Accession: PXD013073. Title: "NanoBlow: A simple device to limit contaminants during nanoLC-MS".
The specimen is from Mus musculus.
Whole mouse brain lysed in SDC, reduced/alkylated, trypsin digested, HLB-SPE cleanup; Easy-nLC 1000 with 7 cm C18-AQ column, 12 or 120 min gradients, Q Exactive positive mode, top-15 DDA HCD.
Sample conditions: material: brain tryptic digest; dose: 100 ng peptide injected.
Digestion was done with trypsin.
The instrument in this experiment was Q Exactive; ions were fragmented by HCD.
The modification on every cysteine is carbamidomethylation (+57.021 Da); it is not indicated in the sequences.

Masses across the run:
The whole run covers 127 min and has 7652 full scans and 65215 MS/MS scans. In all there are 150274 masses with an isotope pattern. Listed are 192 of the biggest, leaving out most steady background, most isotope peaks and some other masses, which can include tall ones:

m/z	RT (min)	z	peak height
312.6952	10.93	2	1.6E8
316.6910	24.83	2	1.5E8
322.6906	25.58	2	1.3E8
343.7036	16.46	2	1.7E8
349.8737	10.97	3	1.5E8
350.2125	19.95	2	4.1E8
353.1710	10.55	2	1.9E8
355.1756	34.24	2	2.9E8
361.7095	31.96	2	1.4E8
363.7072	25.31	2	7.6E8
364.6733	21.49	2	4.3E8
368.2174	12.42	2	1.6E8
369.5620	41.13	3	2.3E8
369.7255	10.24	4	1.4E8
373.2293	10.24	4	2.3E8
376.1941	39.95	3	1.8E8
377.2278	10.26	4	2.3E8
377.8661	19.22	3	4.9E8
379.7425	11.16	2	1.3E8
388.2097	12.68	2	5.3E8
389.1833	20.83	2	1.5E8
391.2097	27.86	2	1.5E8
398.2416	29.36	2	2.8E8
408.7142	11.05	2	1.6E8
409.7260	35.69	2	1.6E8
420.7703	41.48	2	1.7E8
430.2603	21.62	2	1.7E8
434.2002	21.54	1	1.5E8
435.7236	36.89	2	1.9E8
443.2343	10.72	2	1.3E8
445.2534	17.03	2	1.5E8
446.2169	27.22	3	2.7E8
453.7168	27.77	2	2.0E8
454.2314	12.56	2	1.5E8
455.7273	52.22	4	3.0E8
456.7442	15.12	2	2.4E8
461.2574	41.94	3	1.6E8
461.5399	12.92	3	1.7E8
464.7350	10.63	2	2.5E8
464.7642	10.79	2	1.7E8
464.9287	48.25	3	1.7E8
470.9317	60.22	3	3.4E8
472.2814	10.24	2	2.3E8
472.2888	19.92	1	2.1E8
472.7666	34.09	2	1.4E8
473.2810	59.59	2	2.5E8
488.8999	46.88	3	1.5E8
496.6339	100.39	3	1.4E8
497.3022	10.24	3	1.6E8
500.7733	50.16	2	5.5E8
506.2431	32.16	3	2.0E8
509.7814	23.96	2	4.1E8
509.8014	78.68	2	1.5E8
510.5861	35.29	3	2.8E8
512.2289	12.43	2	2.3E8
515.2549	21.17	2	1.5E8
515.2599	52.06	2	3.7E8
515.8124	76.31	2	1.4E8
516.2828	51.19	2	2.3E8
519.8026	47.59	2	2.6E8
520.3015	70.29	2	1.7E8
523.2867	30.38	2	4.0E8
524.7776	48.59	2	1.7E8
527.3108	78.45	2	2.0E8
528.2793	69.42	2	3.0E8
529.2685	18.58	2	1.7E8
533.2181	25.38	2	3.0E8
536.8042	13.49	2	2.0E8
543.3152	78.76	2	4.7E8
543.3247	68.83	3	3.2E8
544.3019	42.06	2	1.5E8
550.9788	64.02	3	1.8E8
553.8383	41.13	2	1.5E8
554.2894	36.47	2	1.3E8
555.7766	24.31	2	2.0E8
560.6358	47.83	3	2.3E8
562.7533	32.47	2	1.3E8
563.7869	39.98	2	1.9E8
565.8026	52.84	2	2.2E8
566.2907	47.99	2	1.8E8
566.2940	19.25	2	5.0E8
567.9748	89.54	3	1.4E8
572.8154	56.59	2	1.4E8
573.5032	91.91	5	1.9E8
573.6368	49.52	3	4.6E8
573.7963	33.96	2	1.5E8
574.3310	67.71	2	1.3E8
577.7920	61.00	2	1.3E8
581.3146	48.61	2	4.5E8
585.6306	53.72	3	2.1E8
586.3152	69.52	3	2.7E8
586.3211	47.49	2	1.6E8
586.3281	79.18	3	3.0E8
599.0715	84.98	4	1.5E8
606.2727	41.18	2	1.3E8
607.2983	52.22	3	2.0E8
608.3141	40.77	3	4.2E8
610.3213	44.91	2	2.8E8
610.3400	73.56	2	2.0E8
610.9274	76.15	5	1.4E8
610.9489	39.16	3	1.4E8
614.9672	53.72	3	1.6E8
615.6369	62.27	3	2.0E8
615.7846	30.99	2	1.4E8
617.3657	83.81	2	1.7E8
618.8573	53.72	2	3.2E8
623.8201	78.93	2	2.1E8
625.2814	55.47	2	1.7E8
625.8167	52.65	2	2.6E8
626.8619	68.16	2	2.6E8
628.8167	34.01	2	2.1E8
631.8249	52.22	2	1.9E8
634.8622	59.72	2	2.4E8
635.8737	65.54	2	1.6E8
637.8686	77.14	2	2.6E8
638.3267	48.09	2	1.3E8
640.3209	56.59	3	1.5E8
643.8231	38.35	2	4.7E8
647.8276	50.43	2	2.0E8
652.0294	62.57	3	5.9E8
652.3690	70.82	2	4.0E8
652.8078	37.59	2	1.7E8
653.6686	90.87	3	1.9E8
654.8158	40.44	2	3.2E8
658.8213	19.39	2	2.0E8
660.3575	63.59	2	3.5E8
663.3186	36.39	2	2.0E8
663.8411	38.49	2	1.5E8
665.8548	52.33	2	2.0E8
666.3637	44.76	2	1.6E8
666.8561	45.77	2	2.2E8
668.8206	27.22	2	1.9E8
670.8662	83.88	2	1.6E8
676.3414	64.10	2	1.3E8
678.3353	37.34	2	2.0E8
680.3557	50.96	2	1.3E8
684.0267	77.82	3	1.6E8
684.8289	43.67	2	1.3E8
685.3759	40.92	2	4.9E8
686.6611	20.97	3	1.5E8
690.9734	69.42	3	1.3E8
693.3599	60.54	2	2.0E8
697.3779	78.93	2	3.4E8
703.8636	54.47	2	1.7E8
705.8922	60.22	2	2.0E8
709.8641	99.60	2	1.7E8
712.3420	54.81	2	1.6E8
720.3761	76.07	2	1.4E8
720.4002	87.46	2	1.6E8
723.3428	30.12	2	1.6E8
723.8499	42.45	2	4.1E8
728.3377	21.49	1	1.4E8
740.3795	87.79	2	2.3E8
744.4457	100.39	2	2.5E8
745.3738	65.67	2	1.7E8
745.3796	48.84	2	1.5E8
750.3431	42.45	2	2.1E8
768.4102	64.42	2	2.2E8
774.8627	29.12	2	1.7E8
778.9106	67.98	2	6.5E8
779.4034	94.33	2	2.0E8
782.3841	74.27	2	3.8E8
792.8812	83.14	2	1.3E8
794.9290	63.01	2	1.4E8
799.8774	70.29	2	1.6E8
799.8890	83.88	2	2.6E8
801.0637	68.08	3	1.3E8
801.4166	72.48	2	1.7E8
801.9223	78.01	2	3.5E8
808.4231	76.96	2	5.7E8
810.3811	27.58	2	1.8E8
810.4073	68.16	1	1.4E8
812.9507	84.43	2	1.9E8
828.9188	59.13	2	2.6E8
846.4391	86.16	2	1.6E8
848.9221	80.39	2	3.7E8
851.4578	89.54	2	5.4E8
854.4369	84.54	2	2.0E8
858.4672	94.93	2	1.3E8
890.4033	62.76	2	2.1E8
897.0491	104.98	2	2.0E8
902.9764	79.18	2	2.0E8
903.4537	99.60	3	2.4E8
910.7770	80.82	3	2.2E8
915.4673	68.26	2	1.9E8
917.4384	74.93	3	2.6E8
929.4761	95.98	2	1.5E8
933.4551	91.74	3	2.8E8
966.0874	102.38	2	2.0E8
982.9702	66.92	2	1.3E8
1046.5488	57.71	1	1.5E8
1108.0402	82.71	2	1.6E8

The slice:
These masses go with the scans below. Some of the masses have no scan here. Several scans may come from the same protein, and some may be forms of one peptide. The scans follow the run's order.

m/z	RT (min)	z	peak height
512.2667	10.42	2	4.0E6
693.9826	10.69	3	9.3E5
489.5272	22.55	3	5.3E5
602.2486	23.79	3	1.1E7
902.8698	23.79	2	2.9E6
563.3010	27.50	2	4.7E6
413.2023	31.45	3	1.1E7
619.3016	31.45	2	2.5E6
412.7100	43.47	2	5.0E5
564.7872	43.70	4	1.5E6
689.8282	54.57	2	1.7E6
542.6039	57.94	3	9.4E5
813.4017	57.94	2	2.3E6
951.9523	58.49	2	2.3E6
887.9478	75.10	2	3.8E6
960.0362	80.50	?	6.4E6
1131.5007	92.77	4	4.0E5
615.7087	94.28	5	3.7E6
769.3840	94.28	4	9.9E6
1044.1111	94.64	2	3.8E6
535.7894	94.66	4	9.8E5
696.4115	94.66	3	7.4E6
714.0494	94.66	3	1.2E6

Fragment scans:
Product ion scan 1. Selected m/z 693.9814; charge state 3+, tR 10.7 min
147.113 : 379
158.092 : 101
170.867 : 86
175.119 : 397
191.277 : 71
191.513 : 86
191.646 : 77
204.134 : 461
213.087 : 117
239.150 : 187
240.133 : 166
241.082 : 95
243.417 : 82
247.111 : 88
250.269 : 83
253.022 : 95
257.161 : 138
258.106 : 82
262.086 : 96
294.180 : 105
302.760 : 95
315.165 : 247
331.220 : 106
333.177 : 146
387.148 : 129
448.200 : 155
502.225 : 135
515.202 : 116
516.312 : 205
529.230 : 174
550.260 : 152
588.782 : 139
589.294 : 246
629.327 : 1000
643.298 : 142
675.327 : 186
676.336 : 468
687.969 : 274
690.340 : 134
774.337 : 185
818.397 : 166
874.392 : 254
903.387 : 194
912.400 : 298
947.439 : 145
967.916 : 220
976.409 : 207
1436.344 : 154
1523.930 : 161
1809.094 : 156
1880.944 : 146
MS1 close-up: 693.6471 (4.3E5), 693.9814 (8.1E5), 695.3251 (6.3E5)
Peak identities:
147.11,y1
204.13,y2
333.18,y3
448.20,y4
690.34,y6
818.40,y7
947.44,y8
976.41,y16^2+
257.16,b2
643.30,b5
774.34,b6
903.39,b7
315.17,y3-H2O
967.92,y16-NH3^2+
239.15,b2-H2O
240.13,b2-NH3
687.97,parent-H2O^3+
258.11,internal QE
387.15,internal QEE
Best candidate: KQEEQMETEQ[Deamidated]QNKDEGK
Probability correct: 0.75
Could also be: KQEEQMETEQQNKDEGK selected as M+1 (0.15)

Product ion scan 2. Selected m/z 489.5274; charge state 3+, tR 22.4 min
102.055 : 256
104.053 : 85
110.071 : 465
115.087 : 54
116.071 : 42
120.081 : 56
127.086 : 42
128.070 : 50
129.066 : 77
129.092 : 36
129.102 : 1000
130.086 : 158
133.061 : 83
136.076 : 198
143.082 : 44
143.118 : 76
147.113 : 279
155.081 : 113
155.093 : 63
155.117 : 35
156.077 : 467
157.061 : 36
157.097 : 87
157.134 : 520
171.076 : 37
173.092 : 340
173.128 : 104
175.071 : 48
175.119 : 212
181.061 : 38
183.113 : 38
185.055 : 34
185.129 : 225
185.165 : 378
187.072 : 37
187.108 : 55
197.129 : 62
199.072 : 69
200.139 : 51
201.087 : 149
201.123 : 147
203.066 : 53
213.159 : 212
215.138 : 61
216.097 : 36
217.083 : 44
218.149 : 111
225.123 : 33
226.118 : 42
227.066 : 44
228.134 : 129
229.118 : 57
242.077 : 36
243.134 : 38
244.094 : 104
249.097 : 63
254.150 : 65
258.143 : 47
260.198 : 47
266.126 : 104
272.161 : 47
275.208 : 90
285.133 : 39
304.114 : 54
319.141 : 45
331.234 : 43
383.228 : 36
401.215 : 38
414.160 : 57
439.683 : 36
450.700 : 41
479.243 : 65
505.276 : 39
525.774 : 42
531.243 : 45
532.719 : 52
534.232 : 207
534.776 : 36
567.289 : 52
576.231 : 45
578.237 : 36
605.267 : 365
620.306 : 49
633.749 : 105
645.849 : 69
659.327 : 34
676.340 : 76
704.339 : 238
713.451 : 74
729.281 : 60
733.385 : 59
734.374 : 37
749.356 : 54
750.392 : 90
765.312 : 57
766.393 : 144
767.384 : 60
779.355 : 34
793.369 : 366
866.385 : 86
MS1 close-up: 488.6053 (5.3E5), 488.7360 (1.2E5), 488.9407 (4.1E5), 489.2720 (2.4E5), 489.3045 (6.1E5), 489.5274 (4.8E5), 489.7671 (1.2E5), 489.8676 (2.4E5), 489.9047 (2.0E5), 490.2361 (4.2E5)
Peak identities:
156.08,y1
319.14,y2
578.24,y4
439.68,y6^2+
532.72,y8^2+
576.23,y9^2+
633.75,y10^2+
201.09,b2
173.09,a2
102.06,imm E
110.07,imm H
136.08,imm Y
Best candidate: AEDSGEYHCVYH
Probability correct: 0.85
Could also be: anything else (0.15)

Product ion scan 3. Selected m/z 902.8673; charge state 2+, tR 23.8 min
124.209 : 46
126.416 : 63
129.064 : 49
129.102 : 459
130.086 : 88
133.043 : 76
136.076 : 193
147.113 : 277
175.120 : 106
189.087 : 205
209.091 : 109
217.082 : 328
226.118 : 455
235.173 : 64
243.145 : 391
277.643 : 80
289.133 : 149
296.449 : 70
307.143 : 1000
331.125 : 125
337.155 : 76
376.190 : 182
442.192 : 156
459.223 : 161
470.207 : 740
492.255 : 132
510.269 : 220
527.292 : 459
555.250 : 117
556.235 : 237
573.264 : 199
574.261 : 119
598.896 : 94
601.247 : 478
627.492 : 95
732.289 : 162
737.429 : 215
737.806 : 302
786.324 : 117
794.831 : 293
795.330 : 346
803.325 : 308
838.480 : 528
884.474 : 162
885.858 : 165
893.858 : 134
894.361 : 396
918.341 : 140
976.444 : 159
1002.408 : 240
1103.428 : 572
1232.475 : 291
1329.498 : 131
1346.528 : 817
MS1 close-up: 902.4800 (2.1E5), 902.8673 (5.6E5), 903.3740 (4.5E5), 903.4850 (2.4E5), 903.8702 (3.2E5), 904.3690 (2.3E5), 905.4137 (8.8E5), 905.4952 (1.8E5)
Peak identities:
147.11,y1
307.14,y2
470.21,y3
601.25,y4
732.29,y5
803.33,y6
1103.43,y9
1232.48,y10
1346.53,y11
737.81,y12^2+
794.83,y13^2+
217.08,b2
331.13,b3
459.22,b4
573.26,b5
1002.41,b9
129.10,y1-H2O
130.09,y1-NH3
289.13,y2-H2O
1329.50,y11-NH3
786.32,y13-NH3^2+
442.19,b4-NH3
555.25,b5-H2O
556.24,b5-NH3
189.09,a2
893.86,parent-H2O^2+
894.36,parent-NH3^2+
243.15,internal NK
133.04,imm C(cam)
136.08,imm Y
795.33,y13^2+ 13C
Best candidate: SENKNEGQDAMMYCK
Probability correct: 0.99

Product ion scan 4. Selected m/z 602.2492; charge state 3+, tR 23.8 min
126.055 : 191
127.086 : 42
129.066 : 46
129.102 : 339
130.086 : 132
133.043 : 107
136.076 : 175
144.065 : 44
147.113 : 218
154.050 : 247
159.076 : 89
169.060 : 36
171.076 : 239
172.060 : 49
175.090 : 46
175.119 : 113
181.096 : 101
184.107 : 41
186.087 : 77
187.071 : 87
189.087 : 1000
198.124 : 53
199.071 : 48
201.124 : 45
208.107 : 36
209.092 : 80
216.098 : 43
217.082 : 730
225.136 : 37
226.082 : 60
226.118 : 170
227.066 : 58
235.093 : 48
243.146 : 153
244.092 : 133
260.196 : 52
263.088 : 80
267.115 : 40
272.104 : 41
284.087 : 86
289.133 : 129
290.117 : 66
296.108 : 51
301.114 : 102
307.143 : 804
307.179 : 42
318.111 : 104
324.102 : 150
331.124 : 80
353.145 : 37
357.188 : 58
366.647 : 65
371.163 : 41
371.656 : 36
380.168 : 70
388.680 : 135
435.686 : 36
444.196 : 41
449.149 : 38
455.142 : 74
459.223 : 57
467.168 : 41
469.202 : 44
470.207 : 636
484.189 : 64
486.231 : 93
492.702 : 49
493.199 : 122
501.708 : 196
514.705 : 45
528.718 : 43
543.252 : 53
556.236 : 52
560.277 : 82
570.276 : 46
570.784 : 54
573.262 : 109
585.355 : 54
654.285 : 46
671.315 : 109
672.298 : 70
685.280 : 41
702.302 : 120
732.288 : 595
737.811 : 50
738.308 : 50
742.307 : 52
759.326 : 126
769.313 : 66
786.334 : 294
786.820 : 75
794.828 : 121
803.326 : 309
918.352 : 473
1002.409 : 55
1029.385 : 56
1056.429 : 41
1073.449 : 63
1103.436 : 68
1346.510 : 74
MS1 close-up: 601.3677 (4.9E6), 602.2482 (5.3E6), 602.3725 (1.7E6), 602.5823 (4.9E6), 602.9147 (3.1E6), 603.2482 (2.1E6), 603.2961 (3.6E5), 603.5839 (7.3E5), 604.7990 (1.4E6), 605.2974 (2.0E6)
Same neutral mass as scan 3, in a different charge state and at about the same time. The peaks in common include scan 3's y2, y3, y5, y6, y9, y11, y12^2+ and y13^2+.
Peak identities:
147.11,y1
307.14,y2
470.21,y3
732.29,y5
366.65,y5^2+
803.33,y6
918.35,y7
1103.44,y9
1346.51,y11
737.81,y12^2+
794.83,y13^2+
217.08,b2
331.12,b3
459.22,b4
573.26,b5
702.30,b6
759.33,b7
380.17,b7^2+
444.20,b8^2+
1002.41,b9
501.71,b9^2+
1073.45,b10
129.10,y1-H2O
130.09,y1-NH3
289.13,y2-H2O
290.12,y2-NH3
1029.39,y8-NH3
514.71,y8-H2O^2+
199.07,b2-H2O
556.24,b5-NH3
685.28,b6-NH3
742.31,b7-NH3
371.16,b7-H2O^2+
371.66,b7-NH3^2+
435.69,b8-NH3^2+
492.70,b9-H2O^2+
493.20,b9-NH3^2+
1056.43,b10-NH3
528.72,b10-NH3^2+
189.09,a2
159.08,internal EG-CO
169.06,internal EG-H2O
186.09,internal GQ
187.07,internal EG
216.10,internal EN-CO
226.08,internal EN-H2O
235.09,internal MM-CO
243.15,internal NK
244.09,internal EN
263.09,internal MM
296.11,internal YC-CO
301.11,internal NEG
318.11,internal DAM
324.10,internal YC
357.19,internal NKN
449.15,internal DAMM
455.14,internal MYC
486.23,internal ENKN
133.04,imm C(cam)
136.08,imm Y
738.31,y12^2+ 13C
Best candidate: SENKNEGQDAMMYCK
Probability correct: 0.99

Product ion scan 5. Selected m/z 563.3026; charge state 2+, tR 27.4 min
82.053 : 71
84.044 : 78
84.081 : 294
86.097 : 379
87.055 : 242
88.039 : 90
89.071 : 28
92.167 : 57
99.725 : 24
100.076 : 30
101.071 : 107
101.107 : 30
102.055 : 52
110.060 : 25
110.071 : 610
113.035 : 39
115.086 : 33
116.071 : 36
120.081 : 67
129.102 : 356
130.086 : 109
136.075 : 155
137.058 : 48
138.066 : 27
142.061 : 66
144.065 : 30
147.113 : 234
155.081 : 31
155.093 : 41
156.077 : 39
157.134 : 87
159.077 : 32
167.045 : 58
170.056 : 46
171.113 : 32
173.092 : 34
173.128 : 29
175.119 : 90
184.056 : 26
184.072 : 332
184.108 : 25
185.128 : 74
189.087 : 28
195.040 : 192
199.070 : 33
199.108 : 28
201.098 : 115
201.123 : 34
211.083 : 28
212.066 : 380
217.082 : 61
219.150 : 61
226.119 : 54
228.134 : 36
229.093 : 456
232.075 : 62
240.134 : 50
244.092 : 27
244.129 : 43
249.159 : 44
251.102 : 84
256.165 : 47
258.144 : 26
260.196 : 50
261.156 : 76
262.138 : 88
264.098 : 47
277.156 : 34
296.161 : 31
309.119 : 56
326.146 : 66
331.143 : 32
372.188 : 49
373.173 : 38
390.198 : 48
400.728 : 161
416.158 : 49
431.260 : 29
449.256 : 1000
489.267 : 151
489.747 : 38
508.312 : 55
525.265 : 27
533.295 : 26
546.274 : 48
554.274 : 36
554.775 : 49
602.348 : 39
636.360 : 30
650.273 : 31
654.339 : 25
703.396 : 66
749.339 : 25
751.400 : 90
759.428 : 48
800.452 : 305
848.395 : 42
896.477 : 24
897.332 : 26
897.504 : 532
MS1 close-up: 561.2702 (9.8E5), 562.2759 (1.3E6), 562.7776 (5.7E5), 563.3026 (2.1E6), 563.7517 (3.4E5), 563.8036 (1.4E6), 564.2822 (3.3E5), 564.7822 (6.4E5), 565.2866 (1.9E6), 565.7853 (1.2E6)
Peak identities:
147.11,y1
262.14,y2
390.20,y3
489.27,y4
602.35,y5
703.40,y6
800.45,y7
400.73,y7^2+
897.50,y8
449.26,y8^2+
229.09,b2
326.15,b3
129.10,y1-H2O
130.09,y1-NH3
244.13,y2-H2O
372.19,y3-H2O
373.17,y3-NH3
211.08,b2-H2O
212.07,b2-NH3
309.12,b3-NH3
87.06,a1
201.10,a2
171.11,internal PT-CO
199.11,internal PT
228.13,internal VQ
244.09,internal QD
296.16,internal PPT
508.31,internal PPTIV
84.04,imm Q-NH3
84.08,imm K-NH3
86.10,imm L/I
88.04,imm D
101.07,imm Q
101.11,imm K
Best candidate: NNPPTIVQDK
Probability correct: 0.99

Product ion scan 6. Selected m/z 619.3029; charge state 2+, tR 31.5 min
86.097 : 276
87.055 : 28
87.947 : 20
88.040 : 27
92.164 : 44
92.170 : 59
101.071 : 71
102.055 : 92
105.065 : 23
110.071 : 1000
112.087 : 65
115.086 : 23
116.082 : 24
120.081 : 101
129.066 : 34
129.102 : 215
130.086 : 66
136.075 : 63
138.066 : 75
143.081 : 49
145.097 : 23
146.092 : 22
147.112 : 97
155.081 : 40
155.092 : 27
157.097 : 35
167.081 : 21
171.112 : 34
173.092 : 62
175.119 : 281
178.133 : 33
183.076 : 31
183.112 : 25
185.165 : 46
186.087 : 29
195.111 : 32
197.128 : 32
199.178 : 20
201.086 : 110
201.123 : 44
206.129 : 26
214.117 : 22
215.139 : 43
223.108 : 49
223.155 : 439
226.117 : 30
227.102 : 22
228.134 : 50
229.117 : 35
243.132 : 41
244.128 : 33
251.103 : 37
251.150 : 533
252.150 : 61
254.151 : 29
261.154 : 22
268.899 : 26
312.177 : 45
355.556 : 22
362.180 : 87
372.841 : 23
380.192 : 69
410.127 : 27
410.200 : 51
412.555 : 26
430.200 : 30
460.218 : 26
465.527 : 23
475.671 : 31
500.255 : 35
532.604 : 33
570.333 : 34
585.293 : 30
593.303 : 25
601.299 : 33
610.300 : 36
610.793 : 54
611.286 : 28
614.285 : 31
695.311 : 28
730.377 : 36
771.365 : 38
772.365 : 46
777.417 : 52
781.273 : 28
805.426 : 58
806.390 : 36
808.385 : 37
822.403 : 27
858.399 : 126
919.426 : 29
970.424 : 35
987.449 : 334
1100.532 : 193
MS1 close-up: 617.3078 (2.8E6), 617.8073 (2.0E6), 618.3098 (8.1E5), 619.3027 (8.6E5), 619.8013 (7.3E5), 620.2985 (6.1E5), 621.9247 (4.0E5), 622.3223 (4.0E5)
Peak identities:
175.12,y1
312.18,y2
585.29,y4
771.37,y5
858.40,y6
987.45,y7
1100.53,y8
251.15,b2
380.19,b3
970.42,y7-NH3
362.18,b3-H2O
223.16,a2
215.14,internal LE-CO
243.13,internal LE
86.10,imm L/I
102.06,imm E
110.07,imm H
112.09,imm R-NH3
Best candidate: HLESWCIHR
Probability correct: 0.99

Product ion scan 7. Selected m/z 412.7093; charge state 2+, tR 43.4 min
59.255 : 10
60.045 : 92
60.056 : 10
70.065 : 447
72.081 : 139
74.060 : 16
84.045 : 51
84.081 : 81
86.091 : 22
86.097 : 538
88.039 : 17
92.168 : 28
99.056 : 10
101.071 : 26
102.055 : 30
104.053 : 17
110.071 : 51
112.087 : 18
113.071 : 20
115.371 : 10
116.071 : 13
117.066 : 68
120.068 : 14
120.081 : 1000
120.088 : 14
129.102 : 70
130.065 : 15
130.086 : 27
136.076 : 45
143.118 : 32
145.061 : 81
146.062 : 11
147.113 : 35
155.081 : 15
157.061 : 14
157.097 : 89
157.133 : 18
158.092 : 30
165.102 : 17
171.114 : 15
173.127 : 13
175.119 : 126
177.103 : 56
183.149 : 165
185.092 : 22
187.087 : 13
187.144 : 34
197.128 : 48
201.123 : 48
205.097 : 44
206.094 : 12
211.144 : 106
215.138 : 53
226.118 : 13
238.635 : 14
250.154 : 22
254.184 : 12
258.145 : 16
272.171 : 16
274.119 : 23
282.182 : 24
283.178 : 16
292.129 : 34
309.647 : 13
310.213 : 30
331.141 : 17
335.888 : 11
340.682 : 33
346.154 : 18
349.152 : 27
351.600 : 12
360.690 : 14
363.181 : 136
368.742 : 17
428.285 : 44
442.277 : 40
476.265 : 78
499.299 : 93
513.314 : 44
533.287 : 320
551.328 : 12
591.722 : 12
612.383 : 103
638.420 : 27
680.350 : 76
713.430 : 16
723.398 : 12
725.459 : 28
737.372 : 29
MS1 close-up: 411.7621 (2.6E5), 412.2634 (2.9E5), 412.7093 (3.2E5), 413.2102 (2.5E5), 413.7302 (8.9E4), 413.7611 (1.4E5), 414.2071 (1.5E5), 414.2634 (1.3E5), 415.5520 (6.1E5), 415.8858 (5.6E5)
Peak identities:
175.12,y1
363.18,y3
476.27,y4
238.64,y4^2+
533.29,y5
680.35,y6
340.68,y6^2+
737.37,y7
145.06,b2
292.13,b3
349.15,b4
158.09,y1-NH3
346.15,y3-NH3
274.12,b3-H2O
331.14,b4-H2O
60.05,a1
117.07,a2
143.12,internal GI-CO
171.11,internal GI
177.10,internal GF-CO
205.10,internal GF
86.10,imm L/I
104.05,imm M
112.09,imm R-NH3
120.08,imm F
Best candidate: SGFGIGMR
Probability correct: 0.99

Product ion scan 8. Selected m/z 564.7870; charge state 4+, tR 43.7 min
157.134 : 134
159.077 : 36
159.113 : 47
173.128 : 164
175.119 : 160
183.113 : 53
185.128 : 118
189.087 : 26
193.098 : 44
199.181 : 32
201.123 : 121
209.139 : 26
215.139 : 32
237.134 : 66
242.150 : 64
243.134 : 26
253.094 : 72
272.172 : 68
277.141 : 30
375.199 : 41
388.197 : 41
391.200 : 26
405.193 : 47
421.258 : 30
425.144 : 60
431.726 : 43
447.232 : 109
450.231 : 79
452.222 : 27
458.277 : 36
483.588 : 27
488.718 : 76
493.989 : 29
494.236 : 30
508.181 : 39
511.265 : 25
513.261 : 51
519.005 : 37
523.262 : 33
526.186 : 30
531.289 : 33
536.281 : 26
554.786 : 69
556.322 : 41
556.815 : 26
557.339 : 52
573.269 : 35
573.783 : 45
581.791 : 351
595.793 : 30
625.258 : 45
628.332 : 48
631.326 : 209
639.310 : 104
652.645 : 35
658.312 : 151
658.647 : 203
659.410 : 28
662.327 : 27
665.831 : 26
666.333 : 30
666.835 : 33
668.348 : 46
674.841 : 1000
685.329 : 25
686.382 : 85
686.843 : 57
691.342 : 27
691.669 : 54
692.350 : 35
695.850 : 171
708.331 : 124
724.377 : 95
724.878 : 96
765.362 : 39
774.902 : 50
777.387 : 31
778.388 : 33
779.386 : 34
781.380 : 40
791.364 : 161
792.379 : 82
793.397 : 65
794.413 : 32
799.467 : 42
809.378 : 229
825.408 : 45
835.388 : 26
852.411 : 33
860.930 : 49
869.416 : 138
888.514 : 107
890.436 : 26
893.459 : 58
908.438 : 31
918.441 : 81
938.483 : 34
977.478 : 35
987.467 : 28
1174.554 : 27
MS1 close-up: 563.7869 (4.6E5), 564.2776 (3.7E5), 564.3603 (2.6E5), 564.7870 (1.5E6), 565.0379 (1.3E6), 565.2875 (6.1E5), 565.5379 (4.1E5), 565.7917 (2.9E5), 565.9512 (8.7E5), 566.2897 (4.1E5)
Peak identities:
175.12,y1
375.20,y3
685.33,y5
869.42,y7
513.26,y8^2+
581.79,y9^2+
388.20,y9^3+
631.33,y10^2+
674.84,y11^2+
450.23,y11^3+
724.38,y12^2+
774.90,y13^2+
860.93,y15^2+
918.44,y16^2+
658.31,y17^3+
493.99,y17^4+
691.34,y18^3+
185.13,b2
421.26,b4
536.28,b5
708.33,b7
809.38,b8
405.19,b8^2+
908.44,b9
665.83,y11-H2O^2+
666.33,y11-NH3^2+
852.41,y15-NH3^2+
791.36,b8-H2O
890.44,b9-H2O
977.48,b10-H2O
777.39,b15-H2O^2+
157.13,a2
781.38,a8
173.13,internal TV-CO
183.11,internal TV-H2O
201.12,internal TV
209.14,internal VH-CO
237.13,internal VH
253.09,internal HD
425.14,internal HDGD
494.24,y17^4+ 13C
658.65,y17^3+ 13C
666.84,y11-NH3^2+ 13C
724.88,y12^2+ 13C
Best candidate: ALVHDGDTVSVHRPSFYAER
Probability correct: 0.99

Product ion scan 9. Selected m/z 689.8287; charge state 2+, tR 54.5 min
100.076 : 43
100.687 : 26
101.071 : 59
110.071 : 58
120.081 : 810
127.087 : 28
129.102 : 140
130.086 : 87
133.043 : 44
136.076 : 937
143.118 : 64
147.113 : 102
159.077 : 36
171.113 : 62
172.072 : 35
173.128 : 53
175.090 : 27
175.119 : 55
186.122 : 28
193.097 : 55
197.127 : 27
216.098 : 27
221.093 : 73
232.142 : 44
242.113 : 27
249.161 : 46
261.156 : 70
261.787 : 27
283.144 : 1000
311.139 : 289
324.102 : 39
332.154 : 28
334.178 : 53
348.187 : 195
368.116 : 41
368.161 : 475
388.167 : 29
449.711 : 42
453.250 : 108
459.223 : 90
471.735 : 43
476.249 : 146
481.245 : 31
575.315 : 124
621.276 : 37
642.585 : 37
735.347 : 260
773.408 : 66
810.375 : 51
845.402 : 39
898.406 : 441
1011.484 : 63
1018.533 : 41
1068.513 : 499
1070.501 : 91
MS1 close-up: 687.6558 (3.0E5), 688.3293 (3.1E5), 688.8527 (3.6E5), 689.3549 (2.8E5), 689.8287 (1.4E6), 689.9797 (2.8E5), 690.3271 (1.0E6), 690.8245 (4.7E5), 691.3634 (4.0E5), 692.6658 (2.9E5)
Peak identities:
147.11,y1
261.16,y3
348.19,y4
476.25,y5
575.32,y6
735.35,y7
898.41,y8
449.71,y8^2+
1068.51,y10
311.14,b2
368.16,b3
481.25,b4
129.10,y1-H2O
130.09,y1-NH3
186.12,y2-H2O
459.22,y5-NH3
283.14,a2
453.25,a4
143.12,internal GL-CO
171.11,internal GL
193.10,internal YG-CO
216.10,internal QS
221.09,internal YG
324.10,internal YC
334.18,internal YGL
388.17,internal CVQ
101.07,imm Q
120.08,imm F
133.04,imm C(cam)
136.08,imm Y
Best candidate: FYGLYCVQSGGK
Probability correct: 0.99

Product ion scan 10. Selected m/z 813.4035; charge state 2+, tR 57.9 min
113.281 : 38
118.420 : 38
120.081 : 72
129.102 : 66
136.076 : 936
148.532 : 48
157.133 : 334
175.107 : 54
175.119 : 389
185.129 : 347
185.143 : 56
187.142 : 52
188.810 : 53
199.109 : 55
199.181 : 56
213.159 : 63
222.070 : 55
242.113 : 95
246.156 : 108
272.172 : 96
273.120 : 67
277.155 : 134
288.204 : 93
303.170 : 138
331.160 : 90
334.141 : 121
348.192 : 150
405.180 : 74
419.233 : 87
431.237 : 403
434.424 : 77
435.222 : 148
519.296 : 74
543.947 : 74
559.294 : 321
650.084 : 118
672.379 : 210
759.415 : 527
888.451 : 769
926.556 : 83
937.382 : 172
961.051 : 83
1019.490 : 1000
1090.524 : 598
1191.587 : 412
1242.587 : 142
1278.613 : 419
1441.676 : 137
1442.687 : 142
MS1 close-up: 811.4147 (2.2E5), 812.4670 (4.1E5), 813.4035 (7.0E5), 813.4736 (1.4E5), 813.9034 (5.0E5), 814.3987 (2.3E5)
Peak identities:
175.12,y1
246.16,y2
431.24,y5
559.29,y6
672.38,y7
759.42,y8
888.45,y9
1019.49,y10
1090.52,y11
1191.59,y12
1278.61,y13
1441.68,y14
185.13,b2
348.19,b3
435.22,b4
157.13,a2
277.16,internal LY
136.08,imm Y
1442.69,y14 13C
Best candidate: ALYSTAMESIQGGAAR
Probability correct: 0.99

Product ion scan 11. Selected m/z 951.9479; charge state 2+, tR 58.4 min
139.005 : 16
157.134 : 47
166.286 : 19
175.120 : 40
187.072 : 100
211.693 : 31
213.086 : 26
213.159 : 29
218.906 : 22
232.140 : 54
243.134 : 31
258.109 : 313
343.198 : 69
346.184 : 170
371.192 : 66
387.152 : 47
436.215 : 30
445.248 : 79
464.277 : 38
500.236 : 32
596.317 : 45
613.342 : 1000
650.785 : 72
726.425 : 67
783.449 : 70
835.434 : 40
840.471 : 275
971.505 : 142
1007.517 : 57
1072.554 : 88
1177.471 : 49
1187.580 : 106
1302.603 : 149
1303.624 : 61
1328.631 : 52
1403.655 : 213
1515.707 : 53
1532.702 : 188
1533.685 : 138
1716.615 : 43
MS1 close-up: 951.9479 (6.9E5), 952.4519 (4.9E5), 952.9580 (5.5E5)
Peak identities:
175.12,y1
232.14,y2
346.18,y3
445.25,y4
613.34,y6
726.43,y7
783.45,y8
840.47,y9
971.51,y10
1072.55,y11
1187.58,y12
1302.60,y13
1403.66,y14
1532.70,y15
187.07,b2
258.11,b3
371.19,b4
500.24,b5
1177.47,b12
596.32,y6-NH3
343.20,a4
243.13,internal IE
Best candidate: GEAIETDDTMGGIPAVNGR
Probability correct: 0.99

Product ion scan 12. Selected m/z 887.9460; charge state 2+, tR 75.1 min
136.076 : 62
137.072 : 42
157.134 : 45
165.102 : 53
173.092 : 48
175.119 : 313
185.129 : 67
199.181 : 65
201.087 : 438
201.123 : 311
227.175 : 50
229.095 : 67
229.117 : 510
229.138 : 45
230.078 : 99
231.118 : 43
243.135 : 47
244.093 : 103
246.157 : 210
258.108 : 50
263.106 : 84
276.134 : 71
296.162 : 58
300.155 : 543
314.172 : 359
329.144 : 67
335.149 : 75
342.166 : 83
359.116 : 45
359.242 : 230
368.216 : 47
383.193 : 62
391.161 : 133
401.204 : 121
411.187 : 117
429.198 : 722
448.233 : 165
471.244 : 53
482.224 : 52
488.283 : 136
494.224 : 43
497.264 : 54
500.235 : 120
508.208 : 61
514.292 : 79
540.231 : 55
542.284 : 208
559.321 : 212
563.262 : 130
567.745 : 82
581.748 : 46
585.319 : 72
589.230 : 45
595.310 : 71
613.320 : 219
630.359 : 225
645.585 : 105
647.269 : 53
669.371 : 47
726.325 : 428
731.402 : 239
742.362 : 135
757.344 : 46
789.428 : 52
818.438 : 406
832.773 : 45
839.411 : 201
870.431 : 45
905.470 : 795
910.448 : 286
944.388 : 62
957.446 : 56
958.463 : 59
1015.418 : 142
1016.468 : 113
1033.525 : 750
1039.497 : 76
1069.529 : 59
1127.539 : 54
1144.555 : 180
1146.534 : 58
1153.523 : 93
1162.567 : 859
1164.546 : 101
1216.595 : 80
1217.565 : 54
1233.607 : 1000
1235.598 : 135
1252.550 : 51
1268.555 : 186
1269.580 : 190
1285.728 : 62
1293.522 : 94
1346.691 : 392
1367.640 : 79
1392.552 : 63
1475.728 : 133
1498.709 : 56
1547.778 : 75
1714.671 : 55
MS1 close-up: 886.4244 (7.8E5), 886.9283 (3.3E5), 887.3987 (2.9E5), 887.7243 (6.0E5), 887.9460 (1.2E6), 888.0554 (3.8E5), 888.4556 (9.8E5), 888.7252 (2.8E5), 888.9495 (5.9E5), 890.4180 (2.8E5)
Peak identities:
175.12,y1
246.16,y2
359.24,y3
488.28,y4
559.32,y5
630.36,y6
731.40,y7
818.44,y8
905.47,y9
1033.53,y10
1162.57,y11
1233.61,y12
1346.69,y13
1475.73,y14
229.12,b2
300.16,b3
429.20,b4
542.28,b5
613.32,b6
742.36,b7
870.43,b8
957.45,b9
401.20,y8-NH3^2+
1144.56,y11-H2O
1216.60,y12-NH3
411.19,b4-H2O
595.31,b6-H2O
1269.58,b13-H2O
201.12,a2
157.13,internal LA-CO
173.09,internal TA
185.13,internal LA
201.09,internal AE
243.14,internal EL
258.11,internal EQ
296.16,internal LAE-H2O
314.17,internal LAE
329.14,internal AEQ
Best candidate: DLAELAEQSSTAAELAR
Probability correct: 0.99

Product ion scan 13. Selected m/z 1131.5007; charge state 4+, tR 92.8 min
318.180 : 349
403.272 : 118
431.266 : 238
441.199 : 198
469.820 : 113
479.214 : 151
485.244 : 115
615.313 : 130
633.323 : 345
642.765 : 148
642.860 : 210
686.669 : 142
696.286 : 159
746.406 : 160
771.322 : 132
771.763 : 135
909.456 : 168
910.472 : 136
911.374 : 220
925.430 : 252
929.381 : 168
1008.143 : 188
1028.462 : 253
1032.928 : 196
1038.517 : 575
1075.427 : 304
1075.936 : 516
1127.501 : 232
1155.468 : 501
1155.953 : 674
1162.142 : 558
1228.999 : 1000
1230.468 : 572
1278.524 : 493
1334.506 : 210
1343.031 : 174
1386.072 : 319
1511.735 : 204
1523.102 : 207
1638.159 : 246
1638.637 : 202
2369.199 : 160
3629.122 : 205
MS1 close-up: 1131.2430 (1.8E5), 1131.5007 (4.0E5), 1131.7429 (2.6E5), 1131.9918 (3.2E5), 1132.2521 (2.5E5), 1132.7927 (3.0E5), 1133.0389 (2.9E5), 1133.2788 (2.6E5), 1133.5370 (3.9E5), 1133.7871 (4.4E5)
Peak identities:
1127.50,y9
1075.43,y18^2+
1155.47,y19^2+
1229.00,y20^2+
1278.52,y21^2+
1386.07,y23^2+
1162.14,y30^3+
318.18,b3
431.27,b4
633.32,b6
746.41,b7
909.46,b8
1038.52,b9
615.31,b6-H2O
403.27,a4
441.20,internal PIDD
479.21,internal SDLY
1075.94,y18^2+ 13C
Best candidate: FVAISDLYEPIDDGSESQVFCSCSYDATTHFETTCNDIK selected as M+1
Probability correct: 0.85
Could also be: anything else (0.15)

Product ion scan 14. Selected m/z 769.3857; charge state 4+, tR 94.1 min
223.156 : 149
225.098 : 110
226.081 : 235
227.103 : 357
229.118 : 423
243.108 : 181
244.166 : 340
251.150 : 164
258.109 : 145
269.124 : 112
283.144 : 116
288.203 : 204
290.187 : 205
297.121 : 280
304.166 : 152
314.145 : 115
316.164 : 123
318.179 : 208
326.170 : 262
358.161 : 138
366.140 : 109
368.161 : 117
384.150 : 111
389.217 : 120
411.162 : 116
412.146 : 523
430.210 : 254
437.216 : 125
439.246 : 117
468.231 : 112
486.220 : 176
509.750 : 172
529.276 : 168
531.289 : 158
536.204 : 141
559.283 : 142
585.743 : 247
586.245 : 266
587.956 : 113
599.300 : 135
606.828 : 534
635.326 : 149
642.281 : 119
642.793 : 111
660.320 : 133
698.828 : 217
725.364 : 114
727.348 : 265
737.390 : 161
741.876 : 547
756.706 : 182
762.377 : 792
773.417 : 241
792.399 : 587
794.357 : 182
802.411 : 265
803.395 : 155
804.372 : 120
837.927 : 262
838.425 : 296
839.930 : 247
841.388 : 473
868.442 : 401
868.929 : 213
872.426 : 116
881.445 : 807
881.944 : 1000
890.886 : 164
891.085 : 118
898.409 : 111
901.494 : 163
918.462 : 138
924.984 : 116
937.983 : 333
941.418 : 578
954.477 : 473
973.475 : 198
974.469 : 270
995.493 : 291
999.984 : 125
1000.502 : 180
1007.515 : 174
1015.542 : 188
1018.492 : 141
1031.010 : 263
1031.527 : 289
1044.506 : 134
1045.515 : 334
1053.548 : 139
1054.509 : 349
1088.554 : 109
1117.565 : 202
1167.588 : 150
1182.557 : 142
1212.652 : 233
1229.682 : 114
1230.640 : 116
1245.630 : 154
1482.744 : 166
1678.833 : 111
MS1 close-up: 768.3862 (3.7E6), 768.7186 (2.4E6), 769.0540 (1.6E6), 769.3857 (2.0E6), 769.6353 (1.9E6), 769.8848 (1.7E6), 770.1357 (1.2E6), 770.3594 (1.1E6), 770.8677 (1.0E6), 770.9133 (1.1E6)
Peak identities:
318.18,y3
389.22,y4
727.35,y8
841.39,y9
954.48,y10
1053.55,y11
1167.59,y12
1482.74,y15
741.88,y15^2+
839.93,y17^2+
918.46,y27^3+
251.15,b2
437.22,b4
792.40,b8
536.20,b10^2+
585.74,b11^2+
642.28,b12^2+
698.83,b13^2+
1117.57,b21^2+
872.43,b9-NH3
223.16,a2
243.11,internal AGN
269.12,internal GNP
316.16,internal PAF
430.21,internal PAFN
529.28,internal PAFNV
586.25,b11^2+ 13C
Best candidate: HIADLAGNPEVILPVPAFNVINGGSHAGNK and an iron(III) ion in place of three protons (+52.911 Da), position not fixed by the fragments
Probability correct: 0.90

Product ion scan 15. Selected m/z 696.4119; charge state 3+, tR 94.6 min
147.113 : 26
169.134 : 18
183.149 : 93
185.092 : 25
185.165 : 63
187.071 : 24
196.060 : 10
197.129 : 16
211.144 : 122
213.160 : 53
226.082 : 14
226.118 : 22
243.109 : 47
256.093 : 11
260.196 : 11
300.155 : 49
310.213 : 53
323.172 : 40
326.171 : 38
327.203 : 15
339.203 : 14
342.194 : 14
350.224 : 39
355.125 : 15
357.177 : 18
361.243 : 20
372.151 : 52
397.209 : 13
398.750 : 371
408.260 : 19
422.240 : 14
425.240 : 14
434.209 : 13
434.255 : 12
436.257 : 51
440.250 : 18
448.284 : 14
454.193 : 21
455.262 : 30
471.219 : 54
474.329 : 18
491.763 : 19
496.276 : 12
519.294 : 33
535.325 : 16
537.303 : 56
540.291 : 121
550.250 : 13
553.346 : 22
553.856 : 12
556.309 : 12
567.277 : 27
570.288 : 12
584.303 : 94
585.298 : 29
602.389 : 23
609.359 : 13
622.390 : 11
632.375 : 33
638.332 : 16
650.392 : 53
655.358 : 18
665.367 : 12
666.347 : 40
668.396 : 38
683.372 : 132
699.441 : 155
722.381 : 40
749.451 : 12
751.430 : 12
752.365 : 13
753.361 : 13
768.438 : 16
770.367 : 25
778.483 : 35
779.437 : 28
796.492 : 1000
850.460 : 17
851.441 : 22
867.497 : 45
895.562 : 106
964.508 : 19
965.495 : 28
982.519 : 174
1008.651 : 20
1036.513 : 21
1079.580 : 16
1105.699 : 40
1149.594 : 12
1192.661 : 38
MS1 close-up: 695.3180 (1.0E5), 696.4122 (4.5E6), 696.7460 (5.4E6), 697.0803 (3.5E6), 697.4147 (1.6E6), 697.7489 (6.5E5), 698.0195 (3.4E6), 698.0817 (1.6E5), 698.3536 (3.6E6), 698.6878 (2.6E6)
Peak identities:
147.11,y1
260.20,y2
361.24,y3
474.33,y4
602.39,y5
699.44,y6
350.22,y6^2+
796.49,y7
398.75,y7^2+
895.56,y8
448.28,y8^2+
1008.65,y9
1105.70,y10
553.35,y10^2+
213.16,b2
327.20,b3
455.26,b4
584.30,b5
683.37,b6
867.50,b8
982.52,b9
1079.58,b10
1192.66,b11
778.48,y7-H2O
567.28,b5-NH3
665.37,b6-H2O
666.35,b6-NH3
779.44,b7-NH3
850.46,b8-NH3
964.51,b9-H2O
965.50,b9-NH3
185.17,a2
556.31,a5
169.13,internal VP-CO
183.15,internal PL-CO
187.07,internal AD
197.13,internal VP
211.14,internal PL
226.12,internal PQ
243.11,internal NQ
300.16,internal LAD
310.21,internal PLV
323.17,internal PPQ
326.17,internal DPL
339.20,internal PQL
357.18,internal QEV
372.15,internal NQE
397.21,internal LADP
422.24,internal VPPQ
425.24,internal DPLV
436.26,internal PPQL
440.25,internal PQLT
471.22,internal VNQE
537.30,internal PPQLT
632.38,internal PLVPPQ
650.39,internal PPQLTI
Best candidate: LVNQEVLADPLVPPQLTIK
Probability correct: 0.99

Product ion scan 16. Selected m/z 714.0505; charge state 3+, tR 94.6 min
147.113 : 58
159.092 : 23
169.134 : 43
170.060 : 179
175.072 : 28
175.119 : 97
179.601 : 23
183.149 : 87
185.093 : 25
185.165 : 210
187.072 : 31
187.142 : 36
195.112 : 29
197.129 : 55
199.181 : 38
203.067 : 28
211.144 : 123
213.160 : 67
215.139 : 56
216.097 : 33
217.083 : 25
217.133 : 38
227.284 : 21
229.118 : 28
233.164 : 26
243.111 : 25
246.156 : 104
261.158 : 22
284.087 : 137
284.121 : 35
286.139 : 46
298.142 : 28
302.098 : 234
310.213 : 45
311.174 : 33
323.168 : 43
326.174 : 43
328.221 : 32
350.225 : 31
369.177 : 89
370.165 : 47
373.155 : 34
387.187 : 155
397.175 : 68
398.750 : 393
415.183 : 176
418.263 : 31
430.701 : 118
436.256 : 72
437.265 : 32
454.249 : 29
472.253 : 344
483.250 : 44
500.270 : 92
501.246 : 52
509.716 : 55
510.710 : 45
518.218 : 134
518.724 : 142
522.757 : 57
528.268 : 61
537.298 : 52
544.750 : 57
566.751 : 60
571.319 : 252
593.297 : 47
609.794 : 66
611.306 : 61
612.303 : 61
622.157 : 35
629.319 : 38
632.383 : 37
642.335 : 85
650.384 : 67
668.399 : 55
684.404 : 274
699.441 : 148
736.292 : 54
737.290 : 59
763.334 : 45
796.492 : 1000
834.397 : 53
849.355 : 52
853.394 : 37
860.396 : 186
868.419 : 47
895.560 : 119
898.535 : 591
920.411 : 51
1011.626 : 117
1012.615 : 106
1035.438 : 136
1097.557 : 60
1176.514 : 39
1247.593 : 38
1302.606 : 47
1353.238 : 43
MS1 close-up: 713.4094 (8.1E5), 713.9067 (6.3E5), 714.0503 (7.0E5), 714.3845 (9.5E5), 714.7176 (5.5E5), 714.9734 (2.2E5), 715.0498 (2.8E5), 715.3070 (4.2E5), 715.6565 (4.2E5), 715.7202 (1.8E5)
Against scan 15, the neutral mass is about 52.92 Da heavier. The peaks in common include scan 15's b2, y1, y6, y6^2+, y7, y7^2+ and y8. Shifted by that mass: that scan's b6 to 736.29, b8 to 920.41, b9 to 1035.44.
Peak identities:
147.11,y1
699.44,y6
350.23,y6^2+
796.49,y7
398.75,y7^2+
895.56,y8
213.16,b2
736.29,b6
920.41,b8
1035.44,b9
185.17,a2
310.21,internal PLV
326.17,internal DPL
328.22,internal LTI
436.26,internal PPQL
650.38,internal PPQLTI
Best candidate: LVNQEVLADPLVPPQLTIK with an iron(III) ion in place of three protons (+52.911 Da) (unlocalised)
Probability correct: 0.90

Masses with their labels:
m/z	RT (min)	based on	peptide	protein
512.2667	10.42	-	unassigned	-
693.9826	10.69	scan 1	KQEEQMETEQ[Deamidated]QNKDEGK (uncertain)	Psip1
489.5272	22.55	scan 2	AEDSGEYHCVYH	Nptn
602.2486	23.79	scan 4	SENKNEGQDAMMYCK	Nptn
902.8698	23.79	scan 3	SENKNEGQDAMMYCK	Nptn
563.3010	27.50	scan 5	NNPPTIVQDK	Tom1l2
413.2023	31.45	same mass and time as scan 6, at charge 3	HLESWCIHR	Ndufb9
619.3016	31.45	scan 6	HLESWCIHR	Ndufb9
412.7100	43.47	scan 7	SGFGIGMR	Grin1
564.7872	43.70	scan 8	ALVHDGDTVSVHRPSFYAER	Pip5k1c
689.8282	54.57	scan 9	FYGLYCVQSGGK	Pip5k1c
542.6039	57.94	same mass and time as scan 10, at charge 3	ALYSTAMESIQGGAAR	Pip5k1c
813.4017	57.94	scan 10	ALYSTAMESIQGGAAR	Pip5k1c
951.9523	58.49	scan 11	GEAIETDDTMGGIPAVNGR	Pip5k1c
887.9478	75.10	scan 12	DLAELAEQSSTAAELAR	Mpp2
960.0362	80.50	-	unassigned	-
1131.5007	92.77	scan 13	FVAISDLYEPIDDGSESQVFCSCSYDATTHFETTCNDIK selected as M+1	Gdi1
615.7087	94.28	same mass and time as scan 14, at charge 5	HIADLAGNPEVILPVPAFNVINGGSHAGNK + an iron(III) ion in place of three protons (+52.911 Da) (site open)	Eno1
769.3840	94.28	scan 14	HIADLAGNPEVILPVPAFNVINGGSHAGNK + an iron(III) ion in place of three protons (+52.911 Da) (site open)	Eno1
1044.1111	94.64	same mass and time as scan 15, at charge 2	LVNQEVLADPLVPPQLTIK	Ndufs1
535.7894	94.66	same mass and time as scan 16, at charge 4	LVNQEVLADPLVPPQLTIK with an iron(III) ion in place of three protons (+52.911 Da) (unlocalised)	Ndufs1
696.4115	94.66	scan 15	LVNQEVLADPLVPPQLTIK	Ndufs1
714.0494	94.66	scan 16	LVNQEVLADPLVPPQLTIK and an iron(III) ion in place of three protons (+52.911 Da), position not fixed by the fragments	Ndufs1

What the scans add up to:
- Scans 2, 3 and 4: 2 peptides of Neuroplastin (Nptn, P97300). These scans cover residues 209-220 and 245-259 of its 397 residues.
- Scans 8, 9, 10 and 11: 4 peptides of Phosphatidylinositol 4-phosphate 5-kinase type-1 gamma (Pip5k1c, O70161). These scans cover residues 220-231, 352-386 and 415-434 of its 661 residues.